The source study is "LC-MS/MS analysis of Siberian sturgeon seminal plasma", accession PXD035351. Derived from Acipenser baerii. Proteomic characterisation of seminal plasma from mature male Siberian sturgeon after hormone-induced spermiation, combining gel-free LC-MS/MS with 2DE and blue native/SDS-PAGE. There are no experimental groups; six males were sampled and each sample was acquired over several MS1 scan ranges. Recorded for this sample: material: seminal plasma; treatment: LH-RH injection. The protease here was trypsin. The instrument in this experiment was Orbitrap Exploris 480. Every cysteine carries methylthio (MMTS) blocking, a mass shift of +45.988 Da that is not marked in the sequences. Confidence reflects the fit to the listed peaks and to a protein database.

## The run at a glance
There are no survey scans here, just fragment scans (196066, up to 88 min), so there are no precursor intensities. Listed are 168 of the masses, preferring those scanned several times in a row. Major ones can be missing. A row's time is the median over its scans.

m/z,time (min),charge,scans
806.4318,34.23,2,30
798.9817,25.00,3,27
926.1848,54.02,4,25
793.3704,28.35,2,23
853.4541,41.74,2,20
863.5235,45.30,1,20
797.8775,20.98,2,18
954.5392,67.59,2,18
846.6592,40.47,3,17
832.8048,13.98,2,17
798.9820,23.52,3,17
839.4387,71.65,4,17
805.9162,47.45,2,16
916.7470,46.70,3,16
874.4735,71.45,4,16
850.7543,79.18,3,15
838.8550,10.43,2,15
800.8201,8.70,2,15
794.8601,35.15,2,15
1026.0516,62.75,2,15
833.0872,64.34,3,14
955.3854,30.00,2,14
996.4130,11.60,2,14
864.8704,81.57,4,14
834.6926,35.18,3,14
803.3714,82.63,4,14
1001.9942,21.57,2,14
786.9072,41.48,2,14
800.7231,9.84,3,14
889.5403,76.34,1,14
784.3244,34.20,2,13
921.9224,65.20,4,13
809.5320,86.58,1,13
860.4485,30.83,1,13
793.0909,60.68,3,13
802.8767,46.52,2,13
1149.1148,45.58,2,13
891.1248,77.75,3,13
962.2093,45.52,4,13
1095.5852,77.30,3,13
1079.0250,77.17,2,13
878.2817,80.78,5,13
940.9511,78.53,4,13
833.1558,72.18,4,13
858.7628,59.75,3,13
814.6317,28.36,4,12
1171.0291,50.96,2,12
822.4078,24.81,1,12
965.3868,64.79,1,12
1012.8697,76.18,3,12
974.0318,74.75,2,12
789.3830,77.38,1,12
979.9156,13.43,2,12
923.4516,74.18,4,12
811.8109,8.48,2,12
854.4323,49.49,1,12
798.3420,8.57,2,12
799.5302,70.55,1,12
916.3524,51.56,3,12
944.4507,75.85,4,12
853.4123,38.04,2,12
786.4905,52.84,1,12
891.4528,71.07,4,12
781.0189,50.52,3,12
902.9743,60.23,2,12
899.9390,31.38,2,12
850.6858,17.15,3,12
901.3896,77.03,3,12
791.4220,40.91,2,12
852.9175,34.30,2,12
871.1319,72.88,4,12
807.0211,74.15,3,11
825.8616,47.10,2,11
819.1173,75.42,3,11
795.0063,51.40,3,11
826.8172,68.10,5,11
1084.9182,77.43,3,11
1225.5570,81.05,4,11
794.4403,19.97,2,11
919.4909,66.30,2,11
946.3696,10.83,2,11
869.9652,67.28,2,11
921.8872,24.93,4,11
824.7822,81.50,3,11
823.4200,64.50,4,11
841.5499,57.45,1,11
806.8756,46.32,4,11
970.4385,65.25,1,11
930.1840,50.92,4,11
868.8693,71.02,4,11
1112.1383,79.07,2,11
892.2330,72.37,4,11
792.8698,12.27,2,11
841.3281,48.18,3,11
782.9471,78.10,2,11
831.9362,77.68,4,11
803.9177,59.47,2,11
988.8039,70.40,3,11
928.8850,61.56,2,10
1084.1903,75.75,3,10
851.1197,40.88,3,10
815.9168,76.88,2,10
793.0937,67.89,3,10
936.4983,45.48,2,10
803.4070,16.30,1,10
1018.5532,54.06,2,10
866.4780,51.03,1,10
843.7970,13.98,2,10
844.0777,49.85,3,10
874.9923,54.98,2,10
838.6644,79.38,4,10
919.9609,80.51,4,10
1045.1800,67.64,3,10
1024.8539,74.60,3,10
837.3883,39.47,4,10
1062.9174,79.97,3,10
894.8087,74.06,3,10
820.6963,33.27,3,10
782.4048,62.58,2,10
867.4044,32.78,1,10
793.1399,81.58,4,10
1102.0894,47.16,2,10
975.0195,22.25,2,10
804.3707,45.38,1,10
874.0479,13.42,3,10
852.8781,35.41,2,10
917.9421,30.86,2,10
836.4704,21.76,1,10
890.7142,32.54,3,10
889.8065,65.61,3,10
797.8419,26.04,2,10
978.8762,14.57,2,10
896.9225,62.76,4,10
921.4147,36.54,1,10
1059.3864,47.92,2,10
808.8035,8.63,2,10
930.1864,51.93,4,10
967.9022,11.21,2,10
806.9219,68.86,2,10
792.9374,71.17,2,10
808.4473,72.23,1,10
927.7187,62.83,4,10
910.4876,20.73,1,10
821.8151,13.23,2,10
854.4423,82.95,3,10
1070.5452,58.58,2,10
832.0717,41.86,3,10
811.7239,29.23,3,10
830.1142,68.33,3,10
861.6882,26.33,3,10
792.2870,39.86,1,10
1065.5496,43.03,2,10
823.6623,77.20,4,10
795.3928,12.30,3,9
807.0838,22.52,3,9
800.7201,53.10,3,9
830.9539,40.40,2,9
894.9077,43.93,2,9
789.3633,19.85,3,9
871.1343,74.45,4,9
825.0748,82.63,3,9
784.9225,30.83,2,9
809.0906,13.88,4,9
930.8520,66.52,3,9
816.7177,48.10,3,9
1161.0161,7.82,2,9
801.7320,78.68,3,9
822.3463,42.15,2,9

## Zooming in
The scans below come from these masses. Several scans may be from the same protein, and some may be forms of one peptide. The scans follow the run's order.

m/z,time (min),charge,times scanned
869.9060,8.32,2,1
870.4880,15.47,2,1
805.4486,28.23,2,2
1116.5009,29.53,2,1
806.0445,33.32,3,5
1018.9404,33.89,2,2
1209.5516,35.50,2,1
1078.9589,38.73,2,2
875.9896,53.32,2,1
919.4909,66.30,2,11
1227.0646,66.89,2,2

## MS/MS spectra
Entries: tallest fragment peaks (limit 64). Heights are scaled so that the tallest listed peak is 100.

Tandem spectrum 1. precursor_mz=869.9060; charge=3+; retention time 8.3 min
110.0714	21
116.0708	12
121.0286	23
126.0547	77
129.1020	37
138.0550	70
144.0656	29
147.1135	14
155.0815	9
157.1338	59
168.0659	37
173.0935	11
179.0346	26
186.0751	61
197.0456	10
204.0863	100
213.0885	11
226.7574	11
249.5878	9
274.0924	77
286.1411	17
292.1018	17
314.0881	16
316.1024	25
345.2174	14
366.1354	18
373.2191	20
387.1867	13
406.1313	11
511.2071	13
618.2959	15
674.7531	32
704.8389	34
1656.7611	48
Potential peptides: unidentified

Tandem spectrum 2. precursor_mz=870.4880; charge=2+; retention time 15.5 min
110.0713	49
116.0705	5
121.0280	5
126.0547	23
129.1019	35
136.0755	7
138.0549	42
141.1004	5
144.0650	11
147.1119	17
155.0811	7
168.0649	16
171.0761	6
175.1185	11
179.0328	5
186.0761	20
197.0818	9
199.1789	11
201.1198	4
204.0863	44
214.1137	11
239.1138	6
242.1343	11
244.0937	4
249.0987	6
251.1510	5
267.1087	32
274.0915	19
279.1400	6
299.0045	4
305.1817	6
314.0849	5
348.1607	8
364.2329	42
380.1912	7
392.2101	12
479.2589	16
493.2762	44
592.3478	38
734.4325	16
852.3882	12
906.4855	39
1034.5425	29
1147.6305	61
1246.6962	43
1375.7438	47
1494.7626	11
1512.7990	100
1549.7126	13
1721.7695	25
Potential peptides: {"IIHEVIQGDKTLSSAK via the M+1 peak": "99%"}
Protein: CD276 antigen (EOD39_9835, A0A444TZN6, Acipenser ruthenus)
Assigned peaks: 110.0713 immonium H, 129.1019 y1-H2O+, 147.1119 y1+, 199.1789 a2+, 201.1198 y2-NH3+, 239.1138 int HE-CO, 249.0987 int HE-H2O, 251.1510 int IH, 267.1087 int HE, 305.1817 y3+, 364.2329 b3+, 380.1912 int IHE, 392.2101 y4+, 479.2589 int IHEV, 493.2762 b4+, 592.3478 b5+, 734.4325 y7+, 906.4855 y9+, 1034.5425 y10+, 1147.6305 y11+, 1246.6962 y12+, 1375.7438 y13+, 1512.7990 y14+

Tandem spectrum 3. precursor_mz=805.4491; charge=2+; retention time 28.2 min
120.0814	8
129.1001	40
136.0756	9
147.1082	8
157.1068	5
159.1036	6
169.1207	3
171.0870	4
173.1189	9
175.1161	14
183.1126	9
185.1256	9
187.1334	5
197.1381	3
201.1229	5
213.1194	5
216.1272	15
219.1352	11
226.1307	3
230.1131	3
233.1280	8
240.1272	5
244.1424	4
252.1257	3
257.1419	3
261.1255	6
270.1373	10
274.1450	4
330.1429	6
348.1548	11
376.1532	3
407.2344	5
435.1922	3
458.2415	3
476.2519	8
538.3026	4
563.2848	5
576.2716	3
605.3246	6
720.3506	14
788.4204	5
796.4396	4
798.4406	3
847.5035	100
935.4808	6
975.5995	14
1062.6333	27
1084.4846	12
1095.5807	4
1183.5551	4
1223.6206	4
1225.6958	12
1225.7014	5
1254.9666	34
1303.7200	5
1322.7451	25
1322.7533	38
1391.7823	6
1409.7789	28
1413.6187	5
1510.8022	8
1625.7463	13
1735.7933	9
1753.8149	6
Potential peptides: {"VTSPYSKPVITYVR": "99%"}
Protein: CD276 antigen (EOD39_9835, A0A444TZN6, Acipenser ruthenus)
Assigned peaks: 136.0756 immonium Y, 157.1068 y1-H2O+, 175.1161 y1+, 183.1126 b2-H2O+, 201.1229 b2+, 233.1280 int PY-CO, 261.1255 int PY, 330.1429 int SPY-H2O, 348.1548 int SPY, 476.2519 int PYSK, 538.3026 y4+, 796.4396 precursor-H2O++, 847.5035 y7+, 975.5995 y8+, 1062.6333 y9+, 1225.6958 y10+, 1322.7451 y11+, 1391.7823 y12-H2O+, 1409.7789 y12+

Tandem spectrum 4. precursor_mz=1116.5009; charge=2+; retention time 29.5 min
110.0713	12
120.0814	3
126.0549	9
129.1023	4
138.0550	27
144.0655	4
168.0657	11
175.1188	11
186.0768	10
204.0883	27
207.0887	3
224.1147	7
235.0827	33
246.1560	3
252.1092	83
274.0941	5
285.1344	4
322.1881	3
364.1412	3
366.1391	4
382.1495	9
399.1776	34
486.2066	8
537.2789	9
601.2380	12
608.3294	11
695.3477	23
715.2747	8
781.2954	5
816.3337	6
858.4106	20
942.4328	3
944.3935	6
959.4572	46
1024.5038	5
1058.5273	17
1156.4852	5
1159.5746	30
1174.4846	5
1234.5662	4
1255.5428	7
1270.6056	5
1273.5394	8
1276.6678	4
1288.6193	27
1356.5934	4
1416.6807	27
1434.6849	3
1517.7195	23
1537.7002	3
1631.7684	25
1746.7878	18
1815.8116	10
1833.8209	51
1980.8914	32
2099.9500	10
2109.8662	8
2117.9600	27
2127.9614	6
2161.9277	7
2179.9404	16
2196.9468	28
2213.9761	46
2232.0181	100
Potential peptides: {"NHFSDNTQETVTYSASQFR": "99%"}
Protein: CD276 antigen (EOD39_9835, A0A444TZN6, Acipenser ruthenus)
Assigned peaks: 110.0713 immonium H, 120.0814 immonium F, 175.1188 y1+, 224.1147 a2+, 235.0827 b2-NH3+, 252.1092 b2+, 285.1344 int HF, 322.1881 y2+, 382.1495 b3-NH3+, 399.1776 b3+, 486.2066 b4+, 537.2789 y4+, 601.2380 b5+, 695.3477 y6+, 715.2747 b6+, 816.3337 b7+, 858.4106 y7+, 942.4328 y8-NH3+, 944.3935 b8+, 959.4572 y8+, 1058.5273 y9+, 1159.5746 y10+, 1174.4846 b10+, 1255.5428 b11-H2O+, 1270.6056 y11-H2O+, 1273.5394 b11+, 1288.6193 y11+, 1356.5934 b12-H2O+, 1416.6807 y12+, 1517.7195 y13+, 1631.7684 y14+, 1746.7878 y15+, 1815.8116 y16-H2O+, 1833.8209 y16+, 1980.8914 y17+, 2099.9500 y18-H2O+, 2117.9600 y18+

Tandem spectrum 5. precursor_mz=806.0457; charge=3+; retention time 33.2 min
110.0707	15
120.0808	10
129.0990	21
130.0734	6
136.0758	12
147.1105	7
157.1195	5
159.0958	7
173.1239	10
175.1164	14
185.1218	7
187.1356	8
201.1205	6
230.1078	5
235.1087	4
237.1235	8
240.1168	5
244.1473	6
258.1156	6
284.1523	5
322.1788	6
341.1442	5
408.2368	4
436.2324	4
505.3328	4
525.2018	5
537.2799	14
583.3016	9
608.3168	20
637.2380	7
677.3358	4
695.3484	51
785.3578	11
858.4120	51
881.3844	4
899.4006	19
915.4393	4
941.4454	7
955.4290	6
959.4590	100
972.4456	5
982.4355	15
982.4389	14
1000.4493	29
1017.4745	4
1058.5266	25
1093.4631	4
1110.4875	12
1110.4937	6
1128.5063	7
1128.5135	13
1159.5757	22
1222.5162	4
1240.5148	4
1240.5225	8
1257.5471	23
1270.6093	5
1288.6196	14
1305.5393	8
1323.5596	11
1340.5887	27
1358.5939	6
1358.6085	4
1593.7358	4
Relative to scan 4, this peptide measures about 184.13 Da heavier. The peaks in common include that scan's y1+, y4+, y6+, y7+, y8+, y9+, y10+ and y11+. Shifted by that mass: that scan's b2+ to 436.2324 (b4+ here), b3+ to 583.3016 (b5+ here), b5+ to 785.3578 (b7+ here), b6+ to 899.4006 (b8+ here), b7+ to 1000.4493 (b9+ here).
Potential peptides: {"LANHFSDNTQETVTYSASQFR": "99%"}
Protein: CD276 antigen (EOD39_9835, A0A444TZN6, Acipenser ruthenus)
Assigned peaks: 110.0707 immonium H, 120.0808 immonium F, 136.0758 immonium Y, 175.1164 y1+, 235.1087 int FS, 408.2368 a4+, 436.2324 b4+, 537.2799 y4+, 583.3016 b5+, 608.3168 y5+, 677.3358 y6-H2O+, 695.3484 y6+, 785.3578 b7+, 858.4120 y7+, 881.3844 b8-H2O+, 899.4006 b8+, 941.4454 y8-H2O+, 959.4590 y8+, 982.4355 y17-NH3++, 982.4389 b9-H2O+, 1000.4493 b9+, 1058.5266 y9+, 1110.4937 b10-H2O+, 1128.5063 b10+, 1159.5757 y10+, 1240.5225 b11-NH3+, 1257.5471 b11+, 1270.6093 y11-H2O+, 1288.6196 y11+, 1340.5887 b12-H2O+, 1358.5939 b12+

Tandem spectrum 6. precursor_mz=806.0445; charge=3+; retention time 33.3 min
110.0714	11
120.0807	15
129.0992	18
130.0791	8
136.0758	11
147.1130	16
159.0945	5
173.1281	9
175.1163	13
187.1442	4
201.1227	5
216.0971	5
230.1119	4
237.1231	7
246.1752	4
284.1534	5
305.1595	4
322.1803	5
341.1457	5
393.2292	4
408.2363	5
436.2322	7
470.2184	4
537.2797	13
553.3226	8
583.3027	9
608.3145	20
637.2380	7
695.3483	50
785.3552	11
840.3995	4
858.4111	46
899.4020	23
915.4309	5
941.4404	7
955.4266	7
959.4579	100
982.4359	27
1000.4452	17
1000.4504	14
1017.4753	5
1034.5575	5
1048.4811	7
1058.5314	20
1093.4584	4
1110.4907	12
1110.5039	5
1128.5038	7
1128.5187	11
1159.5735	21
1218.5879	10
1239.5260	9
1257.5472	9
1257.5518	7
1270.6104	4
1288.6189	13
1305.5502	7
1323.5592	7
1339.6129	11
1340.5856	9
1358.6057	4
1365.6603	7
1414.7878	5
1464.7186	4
The same precursor as scan 5 and at about the same time. Recurring here: scan 5's y4+, y5+, y6+, y7+, y8+, y9+, y10+ and y11+.
Potential peptides: {"LANHFSDNTQETVTYSASQFR": "99%"}
Protein: CD276 antigen (EOD39_9835, A0A444TZN6, Acipenser ruthenus)
Assigned peaks: 110.0714 immonium H, 120.0807 immonium F, 136.0758 immonium Y, 173.1281 int TV-CO, 175.1163 y1+, 201.1227 int TV, 216.0971 int NT, 230.1119 int TQ, 305.1595 y2-NH3+, 408.2363 a4+, 436.2322 b4+, 470.2184 int ANHF, 537.2797 y4+, 583.3027 b5+, 608.3145 y5+, 695.3483 y6+, 785.3552 b7+, 840.3995 y7-H2O+, 858.4111 y7+, 899.4020 b8+, 941.4404 y8-H2O+, 959.4579 y8+, 982.4359 b9-H2O+, 1000.4504 b9+, 1058.5314 y9+, 1110.4907 b10-H2O+, 1128.5038 b10+, 1159.5735 y10+, 1239.5260 b11-H2O+, 1257.5472 b11+, 1270.6104 y11-H2O+, 1288.6189 y11+, 1340.5856 b12-H2O+, 1358.6057 b12+

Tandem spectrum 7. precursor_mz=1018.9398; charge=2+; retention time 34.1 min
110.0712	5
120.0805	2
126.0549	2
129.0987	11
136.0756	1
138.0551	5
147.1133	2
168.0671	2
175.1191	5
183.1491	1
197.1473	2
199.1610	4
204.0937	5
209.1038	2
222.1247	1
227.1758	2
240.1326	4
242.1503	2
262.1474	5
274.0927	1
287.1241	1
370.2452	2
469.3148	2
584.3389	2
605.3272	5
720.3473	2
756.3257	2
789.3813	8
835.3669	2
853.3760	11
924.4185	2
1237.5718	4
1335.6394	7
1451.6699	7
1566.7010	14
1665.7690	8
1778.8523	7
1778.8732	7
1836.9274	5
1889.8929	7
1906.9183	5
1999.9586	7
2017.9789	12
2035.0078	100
Potential peptides: unidentified

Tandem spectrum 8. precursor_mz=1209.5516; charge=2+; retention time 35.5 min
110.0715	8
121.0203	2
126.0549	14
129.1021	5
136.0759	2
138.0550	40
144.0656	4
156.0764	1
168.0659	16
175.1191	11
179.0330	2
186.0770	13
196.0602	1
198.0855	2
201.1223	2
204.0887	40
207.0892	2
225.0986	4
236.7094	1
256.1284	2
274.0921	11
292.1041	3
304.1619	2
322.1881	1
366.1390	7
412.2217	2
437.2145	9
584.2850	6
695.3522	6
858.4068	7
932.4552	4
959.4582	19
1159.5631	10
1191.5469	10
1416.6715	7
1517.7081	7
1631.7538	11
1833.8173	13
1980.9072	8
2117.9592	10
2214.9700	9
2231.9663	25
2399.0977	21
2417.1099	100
Potential peptides: {"LAN[Deamidated]HFSDNTQETVTYSASQFR via the M+1 peak": "90%"}
Protein: CD276 antigen (EOD39_9835, A0A444TZN6, Acipenser ruthenus)
Assigned peaks: 110.0715 immonium H, 136.0759 immonium Y, 175.1191 y1+, 322.1881 y2+, 437.2145 b4+, 584.2850 b5+, 695.3522 y6+, 858.4068 y7+, 959.4582 y8+, 1159.5631 y10+, 1416.6715 y12+, 1517.7081 y13+, 1631.7538 y14+, 1833.8173 y16+, 1980.9072 y17+, 2117.9592 y18+, 2214.9700 y19-H2O+, 2417.1099 precursor+

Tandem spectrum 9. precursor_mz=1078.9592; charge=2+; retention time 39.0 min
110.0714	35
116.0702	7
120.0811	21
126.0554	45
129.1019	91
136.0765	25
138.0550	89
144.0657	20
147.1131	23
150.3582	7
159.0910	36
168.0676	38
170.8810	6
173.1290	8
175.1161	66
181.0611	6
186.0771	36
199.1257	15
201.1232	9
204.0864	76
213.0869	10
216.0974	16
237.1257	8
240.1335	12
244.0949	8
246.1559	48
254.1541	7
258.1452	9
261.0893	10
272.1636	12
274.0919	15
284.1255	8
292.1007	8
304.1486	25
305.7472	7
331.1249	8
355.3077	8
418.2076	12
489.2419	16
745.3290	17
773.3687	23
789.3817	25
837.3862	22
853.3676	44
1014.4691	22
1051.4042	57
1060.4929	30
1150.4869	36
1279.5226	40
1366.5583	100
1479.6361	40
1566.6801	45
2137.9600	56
Potential peptides: {"SATSDQSLSEVECFHAGDAR via the M+1 peak": "98%"}
Protein: Myeloperoxidase-like (MPO, A0AAD8CM73, Acipenser oxyrinchus)
Assigned peaks: 110.0714 immonium H, 120.0811 immonium F, 175.1161 y1+, 244.0949 int AGD, 246.1559 y2+, 331.1249 int SDQ, 418.2076 y4+, 489.2419 y5+, 773.3687 y7+, 1051.4042 y9+, 1150.4869 y10+, 1279.5226 y11+, 1366.5583 y12+, 1479.6361 y13+, 1566.6801 y14+

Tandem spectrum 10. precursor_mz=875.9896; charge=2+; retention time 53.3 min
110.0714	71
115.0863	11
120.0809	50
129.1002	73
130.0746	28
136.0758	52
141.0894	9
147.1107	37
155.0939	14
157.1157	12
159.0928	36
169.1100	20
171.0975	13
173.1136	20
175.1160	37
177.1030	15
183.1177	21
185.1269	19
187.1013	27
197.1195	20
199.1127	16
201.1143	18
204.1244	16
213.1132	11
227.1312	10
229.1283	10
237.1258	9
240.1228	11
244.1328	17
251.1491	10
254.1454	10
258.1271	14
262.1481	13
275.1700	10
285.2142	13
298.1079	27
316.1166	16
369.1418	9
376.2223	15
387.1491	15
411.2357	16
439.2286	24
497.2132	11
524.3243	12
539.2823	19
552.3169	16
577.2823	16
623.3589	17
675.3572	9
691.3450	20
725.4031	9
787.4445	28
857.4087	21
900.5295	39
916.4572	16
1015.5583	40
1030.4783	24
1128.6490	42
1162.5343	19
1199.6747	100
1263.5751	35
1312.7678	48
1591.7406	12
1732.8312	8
Potential peptides: {"LTSHLALDLGSLNIQR": "99%"}
Protein: Myeloperoxidase-like (MPO, A0AAD8CM73, Acipenser oxyrinchus)
Assigned peaks: 110.0714 immonium H, 175.1160 y1+, 411.2357 a4+, 439.2286 b4+, 524.3243 a5+, 552.3169 b5+, 623.3589 b6+, 725.4031 y13++, 787.4445 y7+, 900.5295 y8+, 1015.5583 y9+, 1128.6490 y10+, 1199.6747 y11+, 1312.7678 y12+
Probably mixed in: EADAVTMDGGYVYTAGK, 2+, precursor 874.39. Ions: 275.1700 y3+, 316.1166 b3+, 376.2223 y4+, 539.2823 y5+

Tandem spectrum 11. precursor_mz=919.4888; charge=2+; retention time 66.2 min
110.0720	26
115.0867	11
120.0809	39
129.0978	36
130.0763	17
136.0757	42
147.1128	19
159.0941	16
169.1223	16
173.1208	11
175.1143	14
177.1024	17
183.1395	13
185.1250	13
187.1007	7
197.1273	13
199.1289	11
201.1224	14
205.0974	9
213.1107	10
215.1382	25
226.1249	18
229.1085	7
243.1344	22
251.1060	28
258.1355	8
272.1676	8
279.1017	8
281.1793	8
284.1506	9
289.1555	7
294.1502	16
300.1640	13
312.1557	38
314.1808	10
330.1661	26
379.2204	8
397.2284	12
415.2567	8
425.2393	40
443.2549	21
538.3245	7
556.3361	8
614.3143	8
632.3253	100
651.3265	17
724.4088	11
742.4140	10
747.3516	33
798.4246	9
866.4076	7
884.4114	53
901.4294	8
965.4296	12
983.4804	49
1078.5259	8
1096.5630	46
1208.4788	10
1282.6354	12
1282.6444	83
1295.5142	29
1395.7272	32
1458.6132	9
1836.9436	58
Potential peptides: {"ELSIIWLVHDPTGTEK": "99%"}
Protein: a variant or close relative of CD276 antigen (EOD39_9835, A0A444TZN6, Acipenser ruthenus)
Assigned peaks: 110.0720 immonium H, 147.1128 y1+, 159.0941 immonium W, 201.1224 int LS, 215.1382 a2+, 243.1344 b2+, 312.1557 b3-H2O+, 330.1661 b3+, 415.2567 a4+, 425.2393 b4-H2O+, 443.2549 b4+, 538.3245 b5-H2O+, 556.3361 b5+, 614.3143 y6-H2O+, 632.3253 y6+, 724.4088 b6-H2O+, 742.4140 b6+, 747.3516 y7+, 798.4246 y14++, 866.4076 y8-H2O+, 884.4114 y8+, 983.4804 y9+, 1096.5630 y10+, 1282.6444 y11+, 1395.7272 y12+

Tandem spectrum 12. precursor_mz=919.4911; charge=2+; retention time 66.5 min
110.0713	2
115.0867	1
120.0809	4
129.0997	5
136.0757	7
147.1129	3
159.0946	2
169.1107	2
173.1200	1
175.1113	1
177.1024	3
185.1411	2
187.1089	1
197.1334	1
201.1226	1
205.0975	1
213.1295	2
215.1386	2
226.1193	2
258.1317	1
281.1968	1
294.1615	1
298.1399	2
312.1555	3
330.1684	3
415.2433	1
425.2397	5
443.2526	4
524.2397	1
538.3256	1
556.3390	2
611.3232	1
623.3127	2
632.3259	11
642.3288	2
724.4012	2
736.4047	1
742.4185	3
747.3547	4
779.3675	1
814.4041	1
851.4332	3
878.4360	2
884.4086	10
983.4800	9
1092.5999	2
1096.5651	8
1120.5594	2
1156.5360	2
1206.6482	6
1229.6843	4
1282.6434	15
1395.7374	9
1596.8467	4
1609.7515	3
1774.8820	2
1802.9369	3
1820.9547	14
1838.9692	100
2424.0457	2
The same precursor as scan 11 and at about the same time. Recurring here: scan 11's y1+, y6+, y7+, y8+, y9+, y10+, y11+ and y12+.
Potential peptides: {"ELSIIWLVHDPTGTEK": "99%"}
Protein: a variant or close relative of CD276 antigen (EOD39_9835, A0A444TZN6, Acipenser ruthenus)
Assigned peaks: 110.0713 immonium H, 147.1129 y1+, 159.0946 immonium W, 215.1386 a2+, 312.1555 b3-H2O+, 330.1684 b3+, 425.2397 b4-H2O+, 443.2526 b4+, 538.3256 b5-H2O+, 556.3390 b5+, 632.3259 y6+, 724.4012 b6-H2O+, 742.4185 b6+, 747.3547 y7+, 884.4086 y8+, 983.4800 y9+, 1096.5651 y10+, 1206.6482 b10+, 1282.6434 y11+, 1395.7374 y12+

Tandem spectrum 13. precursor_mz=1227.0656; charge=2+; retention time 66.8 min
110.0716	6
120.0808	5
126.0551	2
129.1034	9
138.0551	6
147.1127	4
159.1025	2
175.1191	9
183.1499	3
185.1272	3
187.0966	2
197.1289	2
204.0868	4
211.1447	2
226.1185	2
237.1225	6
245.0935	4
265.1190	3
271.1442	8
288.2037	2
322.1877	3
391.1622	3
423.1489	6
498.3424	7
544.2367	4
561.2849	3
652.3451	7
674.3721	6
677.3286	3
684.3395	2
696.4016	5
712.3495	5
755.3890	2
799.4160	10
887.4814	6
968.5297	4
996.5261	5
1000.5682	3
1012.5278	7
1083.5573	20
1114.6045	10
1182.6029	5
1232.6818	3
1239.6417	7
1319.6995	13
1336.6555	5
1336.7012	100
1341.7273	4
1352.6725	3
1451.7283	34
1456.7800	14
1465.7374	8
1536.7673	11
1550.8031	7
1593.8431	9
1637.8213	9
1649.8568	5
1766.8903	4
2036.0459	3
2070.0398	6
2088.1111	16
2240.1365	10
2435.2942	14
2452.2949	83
Potential peptides: {"TYSGYDESVDPGVANVFSTAAFR": "99%"}
Protein: Myeloperoxidase-like (MPO, A0AAD8CM73, Acipenser oxyrinchus)
Assigned peaks: 120.0808 immonium F, 175.1191 y1+, 237.1225 a2+, 265.1190 b2+, 322.1877 y2+, 391.1622 b4-H2O+, 423.1489 int SGYD, 652.3451 y6+, 799.4160 y7+, 1012.5278 y9+, 1083.5573 y10+, 1239.6417 y12+, 1319.6995 y13-NH3+, 1336.7012 y13+, 1451.7283 y14+, 1550.8031 y15+, 1637.8213 y16+, 1766.8903 y17+

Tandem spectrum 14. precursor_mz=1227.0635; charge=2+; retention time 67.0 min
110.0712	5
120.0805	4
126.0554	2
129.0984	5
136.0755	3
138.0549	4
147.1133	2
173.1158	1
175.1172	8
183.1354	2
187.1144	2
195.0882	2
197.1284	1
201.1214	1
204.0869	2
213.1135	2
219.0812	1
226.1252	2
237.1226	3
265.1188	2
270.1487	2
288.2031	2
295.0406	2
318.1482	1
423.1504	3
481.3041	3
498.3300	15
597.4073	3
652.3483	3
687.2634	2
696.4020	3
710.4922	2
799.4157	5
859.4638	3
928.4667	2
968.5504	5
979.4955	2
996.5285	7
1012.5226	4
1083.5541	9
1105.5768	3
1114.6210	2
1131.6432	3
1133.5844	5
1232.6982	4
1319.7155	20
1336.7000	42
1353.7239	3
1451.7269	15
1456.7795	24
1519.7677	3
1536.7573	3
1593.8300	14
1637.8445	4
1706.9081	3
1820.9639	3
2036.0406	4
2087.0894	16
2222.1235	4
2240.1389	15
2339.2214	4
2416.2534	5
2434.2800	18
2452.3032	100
The same precursor as scan 13 and at about the same time. Shared peaks include scan 13's y1+, y6+, y7+, y9+, y10+, y13+, y14+ and y16+.
Potential peptides: {"TYSGYDESVDPGVANVFSTAAFR": "90%"}
Protein: Myeloperoxidase-like (MPO, A0AAD8CM73, Acipenser oxyrinchus)
Assigned peaks: 120.0805 immonium F, 136.0755 immonium Y, 175.1172 y1+, 237.1226 a2+, 265.1188 b2+, 423.1504 int SGYD, 652.3483 y6+, 687.2634 b6+, 799.4157 y7+, 1012.5226 y9+, 1083.5541 y10+, 1336.7000 y13+, 1451.7269 y14+, 1637.8445 y16+

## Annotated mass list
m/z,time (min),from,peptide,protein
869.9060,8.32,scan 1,unknown,-
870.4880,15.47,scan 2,IIHEVIQGDKTLSSAK via the M+1 peak,CD276 antigen (A0A444TZN6)
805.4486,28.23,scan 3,VTSPYSKPVITYVR,CD276 antigen (A0A444TZN6)
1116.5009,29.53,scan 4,NHFSDNTQETVTYSASQFR,CD276 antigen (A0A444TZN6)
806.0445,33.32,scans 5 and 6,LANHFSDNTQETVTYSASQFR,CD276 antigen (A0A444TZN6)
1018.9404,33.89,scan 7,unknown,-
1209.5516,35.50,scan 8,LAN[Deamidated]HFSDNTQETVTYSASQFR via the M+1 peak,CD276 antigen (A0A444TZN6)
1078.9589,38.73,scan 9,SATSDQSLSEVECFHAGDAR via the M+1 peak,MPO
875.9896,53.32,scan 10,LTSHLALDLGSLNIQR,MPO
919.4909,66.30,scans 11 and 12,ELSIIWLVHDPTGTEK,a variant or close relative of CD276 antigen (A0A444TZN6)
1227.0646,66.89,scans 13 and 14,TYSGYDESVDPGVANVFSTAAFR,MPO

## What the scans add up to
- Scans 2, 3, 4, 5, 6, 8, 11 and 12: 5 peptides of CD276 antigen (EOD39_9835, A0A444TZN6, Acipenser ruthenus) or of its close relatives.
- Scans 9, 10, 13 and 14: 3 peptides of Myeloperoxidase-like (MPO, A0AAD8CM73, Acipenser oxyrinchus). These scans cover residues 372-391, 464-486 and 562-577 of its 811 residues.